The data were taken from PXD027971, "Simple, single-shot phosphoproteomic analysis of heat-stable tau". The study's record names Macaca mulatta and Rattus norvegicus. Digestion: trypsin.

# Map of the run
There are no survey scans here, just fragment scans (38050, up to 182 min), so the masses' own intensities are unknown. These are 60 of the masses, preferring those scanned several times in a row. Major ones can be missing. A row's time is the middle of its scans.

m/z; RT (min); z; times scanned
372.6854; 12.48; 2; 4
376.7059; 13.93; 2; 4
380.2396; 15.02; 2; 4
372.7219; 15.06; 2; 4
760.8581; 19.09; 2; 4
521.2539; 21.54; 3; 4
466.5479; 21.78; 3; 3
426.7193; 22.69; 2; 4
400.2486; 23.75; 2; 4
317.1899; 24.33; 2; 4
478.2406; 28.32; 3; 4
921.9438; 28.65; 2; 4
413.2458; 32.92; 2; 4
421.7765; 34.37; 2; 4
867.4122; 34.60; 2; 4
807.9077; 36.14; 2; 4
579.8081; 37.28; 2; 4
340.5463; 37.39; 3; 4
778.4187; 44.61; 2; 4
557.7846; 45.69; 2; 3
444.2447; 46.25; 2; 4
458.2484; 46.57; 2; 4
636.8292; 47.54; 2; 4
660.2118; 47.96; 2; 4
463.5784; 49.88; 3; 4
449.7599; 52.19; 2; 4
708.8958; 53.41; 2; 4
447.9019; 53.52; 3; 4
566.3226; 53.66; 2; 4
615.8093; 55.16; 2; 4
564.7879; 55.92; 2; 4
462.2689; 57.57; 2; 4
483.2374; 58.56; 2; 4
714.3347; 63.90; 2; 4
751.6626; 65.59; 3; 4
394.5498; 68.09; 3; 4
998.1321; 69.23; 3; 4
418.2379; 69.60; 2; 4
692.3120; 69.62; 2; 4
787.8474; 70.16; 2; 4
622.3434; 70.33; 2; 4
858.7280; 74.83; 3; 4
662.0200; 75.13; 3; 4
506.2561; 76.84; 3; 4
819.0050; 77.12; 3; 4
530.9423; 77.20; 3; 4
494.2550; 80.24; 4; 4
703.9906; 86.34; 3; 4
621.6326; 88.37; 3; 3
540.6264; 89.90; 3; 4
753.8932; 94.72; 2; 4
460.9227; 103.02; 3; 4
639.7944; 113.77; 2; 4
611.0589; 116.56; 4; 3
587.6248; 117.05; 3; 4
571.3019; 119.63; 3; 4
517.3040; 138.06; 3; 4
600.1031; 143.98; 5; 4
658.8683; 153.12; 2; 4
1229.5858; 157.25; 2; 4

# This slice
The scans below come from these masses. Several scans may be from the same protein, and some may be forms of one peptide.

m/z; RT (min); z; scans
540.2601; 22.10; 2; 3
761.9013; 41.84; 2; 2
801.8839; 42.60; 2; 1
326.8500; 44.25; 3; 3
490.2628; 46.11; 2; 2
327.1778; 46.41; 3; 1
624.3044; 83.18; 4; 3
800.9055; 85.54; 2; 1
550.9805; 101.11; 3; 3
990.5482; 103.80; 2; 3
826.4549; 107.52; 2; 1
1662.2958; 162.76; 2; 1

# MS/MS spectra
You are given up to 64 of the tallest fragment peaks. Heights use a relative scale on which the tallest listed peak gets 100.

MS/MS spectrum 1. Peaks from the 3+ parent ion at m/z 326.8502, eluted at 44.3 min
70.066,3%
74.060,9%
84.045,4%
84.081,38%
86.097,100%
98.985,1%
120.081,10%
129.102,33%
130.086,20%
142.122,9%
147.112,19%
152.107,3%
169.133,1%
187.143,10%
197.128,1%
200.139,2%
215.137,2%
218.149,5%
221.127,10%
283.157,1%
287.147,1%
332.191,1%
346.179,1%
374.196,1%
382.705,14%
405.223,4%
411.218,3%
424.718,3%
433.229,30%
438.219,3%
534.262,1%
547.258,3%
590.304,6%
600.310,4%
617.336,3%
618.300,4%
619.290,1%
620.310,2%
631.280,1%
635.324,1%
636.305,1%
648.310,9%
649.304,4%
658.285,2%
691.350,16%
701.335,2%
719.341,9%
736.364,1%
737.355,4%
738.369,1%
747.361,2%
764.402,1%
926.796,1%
Putative peptide: LTFRENAK
Assignment confidence: high
Close rivals: n/a
From: Microtubule-associated protein tau (MAPT, P57786)
Peak assignments:
- y1, 147.112
- y1^2, 74.060
- y2, 218.149
- y3, 332.191
- y5, 617.336
- y6, 764.402
- y6^2, 382.705
- y7^2, 433.229
- b2, 215.137
- y1-H2O, 129.102
- y1-NH3, 130.086
- y2-H2O, 200.139
- y5-NH3, 600.310
- y7-NH3^2, 424.718
- b2-H2O, 197.128
- a2, 187.143
- TFR internal, 405.223
- TFRE internal, 534.262
- FREN internal, 547.258
- immonium E-H2O, 84.045
- immonium K-NH3, 84.081
- immonium L/I, 86.097
- immonium F, 120.081

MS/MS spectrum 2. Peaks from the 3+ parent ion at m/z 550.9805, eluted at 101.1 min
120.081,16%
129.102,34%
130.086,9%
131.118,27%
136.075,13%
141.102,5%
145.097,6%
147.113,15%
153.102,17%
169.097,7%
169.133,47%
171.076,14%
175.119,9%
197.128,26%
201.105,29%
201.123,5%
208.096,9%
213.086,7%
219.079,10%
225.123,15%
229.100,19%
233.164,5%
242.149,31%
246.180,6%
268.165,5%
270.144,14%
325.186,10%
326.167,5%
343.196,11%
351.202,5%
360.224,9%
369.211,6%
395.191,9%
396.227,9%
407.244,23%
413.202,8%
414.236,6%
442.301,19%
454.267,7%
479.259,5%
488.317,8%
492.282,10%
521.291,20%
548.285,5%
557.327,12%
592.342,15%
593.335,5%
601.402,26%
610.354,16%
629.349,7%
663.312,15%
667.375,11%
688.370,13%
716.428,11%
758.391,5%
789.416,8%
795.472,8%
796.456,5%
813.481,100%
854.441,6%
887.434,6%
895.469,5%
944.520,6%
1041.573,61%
Putative peptide: LQTAPVPMPDLKNVK
Assignment confidence: high
Close rivals: n/a
From: Microtubule-associated protein tau (MAPT, P57786)
Peak assignments:
- y1, 147.113
- y2, 246.180
- y3, 360.224
- y4, 488.317
- y5, 601.402
- y6, 716.428
- y7, 813.481
- y7^2, 407.244
- y8, 944.520
- y9, 1041.573
- y9^2, 521.291
- b2, 242.149
- b3, 343.196
- b4, 414.236
- b6, 610.354
- y1-H2O, 129.102
- y1-NH3, 130.086
- y7-H2O, 795.472
- y7-NH3, 796.456
- b2-NH3, 225.123
- b3-H2O, 325.186
- b3-NH3, 326.167
- b4-H2O, 396.227
- b6-H2O, 592.342
- AP-CO internal, 141.102
- AP internal, 169.097
- PV-CO internal, 169.133
- PV internal, 197.128
- PM-CO internal, 201.105
- PD internal, 213.086
- PM internal, 229.100
- APV internal, 268.165
- TAP internal, 270.144
- TAPV internal, 369.211
- PDLK internal, 454.267
- PDLKNV internal, 667.375

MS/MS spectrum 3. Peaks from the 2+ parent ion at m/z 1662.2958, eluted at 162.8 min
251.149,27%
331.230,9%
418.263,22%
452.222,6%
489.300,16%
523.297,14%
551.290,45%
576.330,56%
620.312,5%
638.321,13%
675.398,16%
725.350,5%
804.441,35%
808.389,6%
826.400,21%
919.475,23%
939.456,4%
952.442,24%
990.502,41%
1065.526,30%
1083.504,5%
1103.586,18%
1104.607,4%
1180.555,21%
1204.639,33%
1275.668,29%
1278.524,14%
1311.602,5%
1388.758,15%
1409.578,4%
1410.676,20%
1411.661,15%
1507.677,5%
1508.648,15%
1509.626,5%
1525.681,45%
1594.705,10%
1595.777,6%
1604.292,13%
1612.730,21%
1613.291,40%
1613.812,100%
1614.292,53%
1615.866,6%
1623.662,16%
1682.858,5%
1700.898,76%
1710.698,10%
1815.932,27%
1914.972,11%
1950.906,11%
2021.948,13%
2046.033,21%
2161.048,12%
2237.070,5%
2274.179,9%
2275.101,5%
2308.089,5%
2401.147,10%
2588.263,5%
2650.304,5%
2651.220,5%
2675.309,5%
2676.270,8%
Putative peptide: HLSNVSSTGS[Phospho]IDMVDSPQLATLADEVSASLAK
Assignment confidence: fairly high
Close rivals: n/a
From: Microtubule-associated protein tau (MAPT, P57786)
Peak assignments:
- y3, 331.230
- y4, 418.263
- y5, 489.300
- y6, 576.330
- y7, 675.398
- y8, 804.441
- y9, 919.475
- y10, 990.502
- y11, 1103.586
- y12, 1204.639
- y13, 1275.668
- y14, 1388.758
- y17, 1700.898
- y18, 1815.932
- y19, 1914.972
- y20, 2046.033
- y21, 2161.048
- b2, 251.149
- b4, 452.222
- b5, 551.290
- b6, 638.321
- b7, 725.350
- b8, 826.400
- b12, 1278.524
- b13, 1409.578
- b14, 1508.648
- b15, 1623.662
- b16, 1710.698
- y26-H3PO4, 2588.263
- y27-H3PO4, 2675.309
- b6-H2O, 620.312
- b8-H2O, 808.389
- b10-H3PO4, 952.442
- b11-H3PO4, 1065.526
- b12-H3PO4, 1180.555
- b13-H3PO4, 1311.602
- b14-H3PO4, 1410.676
- b15-H3PO4, 1525.681
- b16-H3PO4, 1612.730
- b19-H3PO4, 1950.906
- b20-H3PO4, 2021.948
- a5, 523.297
- precursor-H3PO4^2, 1613.291

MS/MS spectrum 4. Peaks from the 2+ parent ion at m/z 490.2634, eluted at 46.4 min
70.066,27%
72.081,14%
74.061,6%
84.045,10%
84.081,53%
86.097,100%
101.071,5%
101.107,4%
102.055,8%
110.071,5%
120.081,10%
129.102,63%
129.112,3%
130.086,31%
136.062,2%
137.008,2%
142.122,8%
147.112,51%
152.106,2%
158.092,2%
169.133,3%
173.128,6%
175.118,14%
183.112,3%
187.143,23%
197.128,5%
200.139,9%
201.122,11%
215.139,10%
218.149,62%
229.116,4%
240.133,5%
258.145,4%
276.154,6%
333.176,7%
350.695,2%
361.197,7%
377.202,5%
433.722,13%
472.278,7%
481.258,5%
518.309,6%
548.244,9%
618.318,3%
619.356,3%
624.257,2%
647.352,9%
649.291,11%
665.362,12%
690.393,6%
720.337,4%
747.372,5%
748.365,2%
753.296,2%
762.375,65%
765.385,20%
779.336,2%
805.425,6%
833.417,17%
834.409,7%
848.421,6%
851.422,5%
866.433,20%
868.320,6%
Against scan 1, this peptide measures about 0.98 Da heavier. The peaks in common include scan 1's b2, y1 and y2. Shifted by that mass, divided by the ion's charge: that scan's y3 to 333.176, y5 to 618.318, y6 to 765.385, y7^2 to 433.722.
Putative peptide: LTFREN[Deamidated]AK
Assignment confidence: high
Close rivals: n/a
From: Microtubule-associated protein tau (MAPT, P57786)
Peak assignments:
- y1, 147.112
- y2, 218.149
- y3, 333.176
- y5, 618.318
- y6, 765.385
- y7, 866.433
- y7^2, 433.722
- b2, 215.139
- b4, 518.309
- b5, 647.352
- b6, 762.375
- b7, 833.417
- y1-H2O, 129.102
- y1-NH3, 130.086
- y2-H2O, 200.139
- y2-NH3, 201.122
- y6-H2O, 747.372
- y6-NH3, 748.365
- y7-H2O, 848.421
- b2-H2O, 197.128
- a2, 187.143
- a5, 619.356
- precursor-H2O^2, 481.258
- FREN[Deamidated] internal, 548.244
- immonium T, 74.061
- immonium E-H2O, 84.045
- immonium K-NH3, 84.081
- immonium L/I, 86.097
- immonium K, 101.107
- immonium E, 102.055
- immonium F, 120.081
- immonium R, 129.112

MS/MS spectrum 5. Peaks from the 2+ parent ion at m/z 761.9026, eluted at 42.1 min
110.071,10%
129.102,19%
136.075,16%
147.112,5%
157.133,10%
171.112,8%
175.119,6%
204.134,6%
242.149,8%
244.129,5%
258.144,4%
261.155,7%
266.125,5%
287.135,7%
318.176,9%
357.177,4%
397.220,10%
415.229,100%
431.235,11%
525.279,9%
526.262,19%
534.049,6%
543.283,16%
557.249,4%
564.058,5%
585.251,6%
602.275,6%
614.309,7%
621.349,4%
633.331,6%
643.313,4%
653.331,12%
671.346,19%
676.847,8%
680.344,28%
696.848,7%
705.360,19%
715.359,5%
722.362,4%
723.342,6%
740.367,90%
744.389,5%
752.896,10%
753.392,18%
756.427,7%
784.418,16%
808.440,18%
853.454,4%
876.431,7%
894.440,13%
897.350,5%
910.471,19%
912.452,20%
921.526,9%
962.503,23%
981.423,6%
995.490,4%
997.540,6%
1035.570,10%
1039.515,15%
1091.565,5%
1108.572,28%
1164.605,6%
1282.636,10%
Putative peptide: IGSTENLKHQPGGGK
Assignment confidence: high
Close rivals: n/a
From: Microtubule-associated protein tau (MAPT, P57786)
Peak assignments:
- y1, 147.112
- y2, 204.134
- y3, 261.155
- y4, 318.176
- y5, 415.229
- y6, 543.283
- y7, 680.344
- y8, 808.440
- y9, 921.526
- y10, 1035.570
- y11, 1164.605
- y12^2, 633.331
- y13^2, 676.847
- y14^2, 705.360
- b2, 171.112
- b3, 258.144
- b6, 602.275
- b7, 715.359
- b10, 1108.572
- y1-H2O, 129.102
- y3-NH3, 244.129
- y6-NH3, 526.262
- y14-NH3^2, 696.848
- b6-NH3, 585.251
- b9-H2O, 962.503
- precursor-H2O^2, 752.896
- precursor-NH3^2, 753.392
- HQ internal, 266.125
- ENL internal, 357.177
- immonium H, 110.071

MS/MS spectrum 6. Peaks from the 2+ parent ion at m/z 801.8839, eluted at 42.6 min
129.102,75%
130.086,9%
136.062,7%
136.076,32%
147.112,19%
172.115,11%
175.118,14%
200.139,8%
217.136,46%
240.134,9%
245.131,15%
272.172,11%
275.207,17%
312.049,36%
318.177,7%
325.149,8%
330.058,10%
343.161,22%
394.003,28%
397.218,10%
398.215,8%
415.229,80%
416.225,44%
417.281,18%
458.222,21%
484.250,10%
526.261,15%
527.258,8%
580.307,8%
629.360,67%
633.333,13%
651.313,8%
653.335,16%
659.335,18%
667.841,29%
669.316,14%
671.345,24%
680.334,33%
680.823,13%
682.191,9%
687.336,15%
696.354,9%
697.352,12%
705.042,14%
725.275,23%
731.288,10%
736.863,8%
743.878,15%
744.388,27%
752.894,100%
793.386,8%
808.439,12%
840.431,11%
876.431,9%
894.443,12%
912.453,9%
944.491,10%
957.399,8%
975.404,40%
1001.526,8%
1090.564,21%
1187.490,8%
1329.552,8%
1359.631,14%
Compared with scan 5, the neutral mass is about 79.96 Da heavier. The peaks in common include scan 5's y1, y4, y5, y8 and y12^2.
Putative peptide: IGS[Phospho]TENLKHQPGGGK
Assignment confidence: fairly high
Close rivals: n/a
From: Microtubule-associated protein tau (MAPT, P57786)
Peak assignments:
- y1, 147.112
- y4, 318.177
- y5, 415.229
- y8, 808.439
- y12^2, 633.333
- y1-H2O, 129.102
- y1-NH3, 130.086
- y6-NH3, 526.261
- y13-H3PO4^2, 667.841
- y14-H3PO4^2, 696.354
- b3-H3PO4, 240.134
- b7-H3PO4, 697.352
- b10-H3PO4, 1090.564
- precursor-H3PO4^2, 752.894
- TENL internal, 458.222
Looks chimeric with: MLGGDEEKDPDAAKK (2+, m/z 802.38): b2 245.131, y2 275.207, y4 417.281, y6 629.360, y7 744.388, b9 975.404, y9 1001.526, b11 1187.490, b13 1329.552, y13 1359.631

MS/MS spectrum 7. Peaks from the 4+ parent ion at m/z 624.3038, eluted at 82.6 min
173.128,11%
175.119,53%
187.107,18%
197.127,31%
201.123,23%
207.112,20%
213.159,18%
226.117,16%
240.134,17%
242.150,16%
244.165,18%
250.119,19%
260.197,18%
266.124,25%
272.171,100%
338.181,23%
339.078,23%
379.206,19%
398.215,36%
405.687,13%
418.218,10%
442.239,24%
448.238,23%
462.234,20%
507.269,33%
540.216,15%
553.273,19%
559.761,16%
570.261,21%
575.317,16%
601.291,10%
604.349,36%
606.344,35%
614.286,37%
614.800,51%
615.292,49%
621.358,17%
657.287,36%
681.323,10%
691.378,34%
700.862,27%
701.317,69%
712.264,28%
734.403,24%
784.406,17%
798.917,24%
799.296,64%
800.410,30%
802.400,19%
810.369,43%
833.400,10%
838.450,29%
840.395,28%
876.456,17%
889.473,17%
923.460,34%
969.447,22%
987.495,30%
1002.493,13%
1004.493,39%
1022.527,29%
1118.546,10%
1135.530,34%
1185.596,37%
Putative peptide: AKTDHGAEIVYKSPVVSGDTS[Phospho]PR
Assignment confidence: fairly high
Close rivals: AKTDHGAEIVYKSPVVSGDT[Phospho]SPR (very low)
Localization is not certain.
From: Microtubule-associated protein tau (MAPT, P57786)
Peak assignments for the first candidate:
- y1, 175.119
- y2, 272.171
- y4, 540.216
- y6, 712.264
- y7, 799.296
- b5, 553.273
- b7, 681.323
- b8, 810.369
- b8^2, 405.687
- b9, 923.460
- b9^2, 462.234
- b10, 1022.527
- b11, 1185.596
- b13^2, 700.862
- b15^2, 798.917
- y4-H3PO4, 442.239
- y6-H3PO4, 614.286
- y7-H3PO4, 701.317
- HGA internal, 266.124

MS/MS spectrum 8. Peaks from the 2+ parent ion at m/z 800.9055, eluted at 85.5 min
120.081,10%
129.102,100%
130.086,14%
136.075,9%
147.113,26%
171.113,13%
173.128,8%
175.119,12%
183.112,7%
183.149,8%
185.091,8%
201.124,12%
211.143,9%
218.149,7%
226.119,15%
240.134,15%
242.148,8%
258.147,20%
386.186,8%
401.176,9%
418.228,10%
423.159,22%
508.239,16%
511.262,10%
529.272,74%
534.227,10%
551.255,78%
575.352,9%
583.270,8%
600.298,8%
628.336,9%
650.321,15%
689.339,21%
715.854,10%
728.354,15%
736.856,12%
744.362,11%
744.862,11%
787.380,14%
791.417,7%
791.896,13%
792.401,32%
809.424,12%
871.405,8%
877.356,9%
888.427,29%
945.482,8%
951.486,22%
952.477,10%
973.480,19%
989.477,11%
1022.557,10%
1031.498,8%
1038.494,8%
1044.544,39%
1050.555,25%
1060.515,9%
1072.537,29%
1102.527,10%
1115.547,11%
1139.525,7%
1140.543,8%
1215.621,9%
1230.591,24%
Putative peptide: no peptide assigned

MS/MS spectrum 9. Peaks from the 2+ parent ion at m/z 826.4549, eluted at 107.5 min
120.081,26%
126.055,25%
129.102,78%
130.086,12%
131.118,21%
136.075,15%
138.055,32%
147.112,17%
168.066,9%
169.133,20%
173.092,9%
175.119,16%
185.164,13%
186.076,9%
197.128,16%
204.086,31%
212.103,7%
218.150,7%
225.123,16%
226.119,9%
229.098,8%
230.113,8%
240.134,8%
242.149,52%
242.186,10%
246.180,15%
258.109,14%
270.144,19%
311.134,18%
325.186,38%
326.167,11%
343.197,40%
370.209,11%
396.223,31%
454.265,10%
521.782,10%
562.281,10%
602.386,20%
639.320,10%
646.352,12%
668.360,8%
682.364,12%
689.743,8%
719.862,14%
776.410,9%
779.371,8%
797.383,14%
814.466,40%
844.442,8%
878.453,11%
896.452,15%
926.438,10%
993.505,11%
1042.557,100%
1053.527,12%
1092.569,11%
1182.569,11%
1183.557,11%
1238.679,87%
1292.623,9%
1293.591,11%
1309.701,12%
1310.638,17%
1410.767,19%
Compared with scan 2, the neutral mass is about 0.98 Da heavier. Recurring here: that scan's b2, b3, y1 and y2. Moved by the same mass, divided by the ion's charge: scan 2's y5 to 602.386, y7 to 814.466, y9 to 1042.557, y9^2 to 521.782.
Putative peptide: LQTAPVPMPDLKN[Deamidated]VK
Assignment confidence: fairly high
Close rivals: n/a
From: Microtubule-associated protein tau (MAPT, P57786)
Peak assignments:
- y1, 147.112
- y2, 246.180
- y5, 602.386
- y7, 814.466
- y9, 1042.557
- y9^2, 521.782
- y11, 1238.679
- y13, 1410.767
- b2, 242.149
- b3, 343.197
- b12^2, 646.352
- y1-H2O, 129.102
- y1-NH3, 130.086
- b2-NH3, 225.123
- b3-H2O, 325.186
- b3-NH3, 326.167
- b4-H2O, 396.223
- PV-CO internal, 169.133
- TA internal, 173.092
- PV internal, 197.128
- QT-H2O internal, 212.103
- PM internal, 229.098
- QT internal, 230.113
- LK internal, 242.186
- TAP internal, 270.144
- PDLK internal, 454.265
- PDLKN[Deamidated]V internal, 668.360

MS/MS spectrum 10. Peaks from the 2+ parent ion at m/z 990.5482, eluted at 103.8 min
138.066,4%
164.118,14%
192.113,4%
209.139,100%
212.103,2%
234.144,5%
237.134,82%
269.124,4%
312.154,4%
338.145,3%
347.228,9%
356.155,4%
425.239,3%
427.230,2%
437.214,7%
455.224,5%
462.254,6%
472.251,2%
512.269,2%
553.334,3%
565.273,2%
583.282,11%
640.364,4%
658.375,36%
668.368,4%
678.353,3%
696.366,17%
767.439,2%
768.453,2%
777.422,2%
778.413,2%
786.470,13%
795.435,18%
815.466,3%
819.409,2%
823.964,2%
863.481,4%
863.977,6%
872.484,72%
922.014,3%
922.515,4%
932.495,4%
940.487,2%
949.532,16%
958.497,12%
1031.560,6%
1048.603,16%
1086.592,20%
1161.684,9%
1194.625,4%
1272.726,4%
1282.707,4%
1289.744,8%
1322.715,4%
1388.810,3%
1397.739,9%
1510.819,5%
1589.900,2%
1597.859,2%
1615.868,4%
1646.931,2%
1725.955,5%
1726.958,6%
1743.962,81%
Putative peptide: HVPGGGSVQIVYKPVDLSK
Assignment confidence: high
Close rivals: n/a
From: Microtubule-associated protein tau (MAPT, P57786)
Peak assignments:
- y2, 234.144
- y3, 347.228
- y4, 462.254
- y6, 658.375
- y7, 786.470
- y8, 949.532
- y9, 1048.603
- y10, 1161.684
- y11, 1289.744
- y12, 1388.810
- y15, 1589.900
- y16^2, 823.964
- y17, 1743.962
- y17^2, 872.484
- y18^2, 922.014
- b2, 237.134
- b9, 819.409
- b10, 932.495
- b11, 1031.560
- b12, 1194.625
- b13, 1322.715
- y6-H2O, 640.364
- y7-H2O, 768.453
- y11-NH3, 1272.726
- y17-H2O, 1725.955
- y17-H2O^2, 863.481
- y17-NH3^2, 863.977
- b16-H2O, 1615.868
- a2, 209.139
- PGG internal, 212.103
- PGGG internal, 269.124
- PVD internal, 312.154
- PGGGS internal, 356.155
- PVDL internal, 425.239
- PGGGSV internal, 455.224
- PVDLS internal, 512.269
- y18^2+i, 922.515
- y17-H2O+i, 1726.958

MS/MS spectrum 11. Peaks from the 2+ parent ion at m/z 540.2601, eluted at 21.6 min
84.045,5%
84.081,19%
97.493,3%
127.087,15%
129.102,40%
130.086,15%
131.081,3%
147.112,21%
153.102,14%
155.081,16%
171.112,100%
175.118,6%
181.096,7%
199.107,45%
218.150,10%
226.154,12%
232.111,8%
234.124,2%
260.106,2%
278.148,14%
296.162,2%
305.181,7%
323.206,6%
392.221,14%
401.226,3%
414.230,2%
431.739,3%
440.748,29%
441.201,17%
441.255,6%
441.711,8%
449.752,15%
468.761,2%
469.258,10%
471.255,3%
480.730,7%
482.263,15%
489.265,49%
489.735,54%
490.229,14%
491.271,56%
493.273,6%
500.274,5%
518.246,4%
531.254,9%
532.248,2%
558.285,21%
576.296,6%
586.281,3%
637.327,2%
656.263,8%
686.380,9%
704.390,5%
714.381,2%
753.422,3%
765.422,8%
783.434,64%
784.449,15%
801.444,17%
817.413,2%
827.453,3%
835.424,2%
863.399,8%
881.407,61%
Putative peptide: TPPKS[Phospho]PSSAK
Assignment confidence: fairly high
Close rivals: n/a
From: Microtubule-associated protein tau (MAPT, P57786)
Peak assignments:
- y1, 147.112
- y2, 218.150
- y3, 305.181
- y5, 489.265
- y6, 656.263
- y8, 881.407
- y9^2, 489.735
- b2, 199.107
- b3, 296.162
- y1-H2O, 129.102
- y1-NH3, 130.086
- y5-H2O, 471.255
- y6-H3PO4, 558.285
- y7-H3PO4, 686.380
- y8-H3PO4, 783.434
- y8-H2O, 863.399
- y9-H3PO4^2, 440.748
- y9-H2O^2, 480.730
- b2-H2O, 181.096
- b3-H2O, 278.148
- b5-H3PO4, 493.273
- b9-H3PO4, 835.424
- a2, 171.112
- precursor-H3PO4^2, 491.271
- precursor-H2O^2, 531.254
- PK internal, 226.154
- PPK internal, 323.206
- immonium K-NH3, 84.081

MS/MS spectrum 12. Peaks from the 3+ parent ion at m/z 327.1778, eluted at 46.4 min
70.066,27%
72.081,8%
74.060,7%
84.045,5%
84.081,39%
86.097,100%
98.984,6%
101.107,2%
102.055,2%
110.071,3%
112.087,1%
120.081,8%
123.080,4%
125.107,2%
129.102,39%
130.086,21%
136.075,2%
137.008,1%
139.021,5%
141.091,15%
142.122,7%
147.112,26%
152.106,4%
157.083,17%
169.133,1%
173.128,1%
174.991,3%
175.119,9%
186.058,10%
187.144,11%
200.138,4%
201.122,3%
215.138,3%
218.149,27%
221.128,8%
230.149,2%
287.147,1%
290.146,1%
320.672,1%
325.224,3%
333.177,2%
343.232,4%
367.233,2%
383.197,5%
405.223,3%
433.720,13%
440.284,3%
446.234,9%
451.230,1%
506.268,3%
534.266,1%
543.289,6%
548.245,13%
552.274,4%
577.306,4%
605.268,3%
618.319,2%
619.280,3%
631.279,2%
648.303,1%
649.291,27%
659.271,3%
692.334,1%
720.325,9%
The same neutral mass as scan 4, in a different charge state and at about the same time. Recurring here: that scan's b2, y1, y2, y3, y5 and y7^2.
Putative peptide: LTFREN[Deamidated]AK
Assignment confidence: high
Close rivals: n/a
From: Microtubule-associated protein tau (MAPT, P57786)
Peak assignments:
- y1, 147.112
- y1^2, 74.060
- y2, 218.149
- y3, 333.177
- y5, 618.319
- y6^2, 383.197
- y7^2, 433.720
- b2, 215.138
- y1-H2O, 129.102
- y1-NH3, 130.086
- y2-H2O, 200.138
- y2-NH3, 201.122
- a2, 187.144
- TFR internal, 405.223
- TFRE internal, 534.266
- FREN[Deamidated] internal, 548.245
- immonium E-H2O, 84.045
- immonium K-NH3, 84.081
- immonium L/I, 86.097
- immonium K, 101.107
- immonium E, 102.055
- immonium R-NH3, 112.087
- immonium F, 120.081

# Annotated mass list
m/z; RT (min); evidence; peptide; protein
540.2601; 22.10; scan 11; TPPKS[Phospho]PSSAK; MAPT
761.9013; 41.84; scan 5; IGSTENLKHQPGGGK; MAPT
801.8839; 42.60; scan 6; IGS[Phospho]TENLKHQPGGGK; MAPT
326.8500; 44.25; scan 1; LTFRENAK; MAPT
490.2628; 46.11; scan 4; LTFREN[Deamidated]AK; MAPT
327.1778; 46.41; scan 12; LTFREN[Deamidated]AK; MAPT
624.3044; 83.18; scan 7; AKTDHGAEIVYKSPVVSGDTS[Phospho]PR (site uncertain); MAPT
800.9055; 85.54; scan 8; unassigned; -
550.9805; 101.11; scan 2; LQTAPVPMPDLKNVK; MAPT
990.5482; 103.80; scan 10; HVPGGGSVQIVYKPVDLSK; MAPT
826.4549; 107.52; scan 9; LQTAPVPMPDLKN[Deamidated]VK; MAPT
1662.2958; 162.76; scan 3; HLSNVSSTGS[Phospho]IDMVDSPQLATLADEVSASLAK; MAPT

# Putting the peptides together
- Scans 1, 2, 3, 4, 5, 6, 7, 9, 10, 11 and 12: 7 peptides of Microtubule-associated protein tau (MAPT, P57786). These scans cover residues 249-258, 261-275, 278-292, 317-335 and 394-456 of its 459 residues.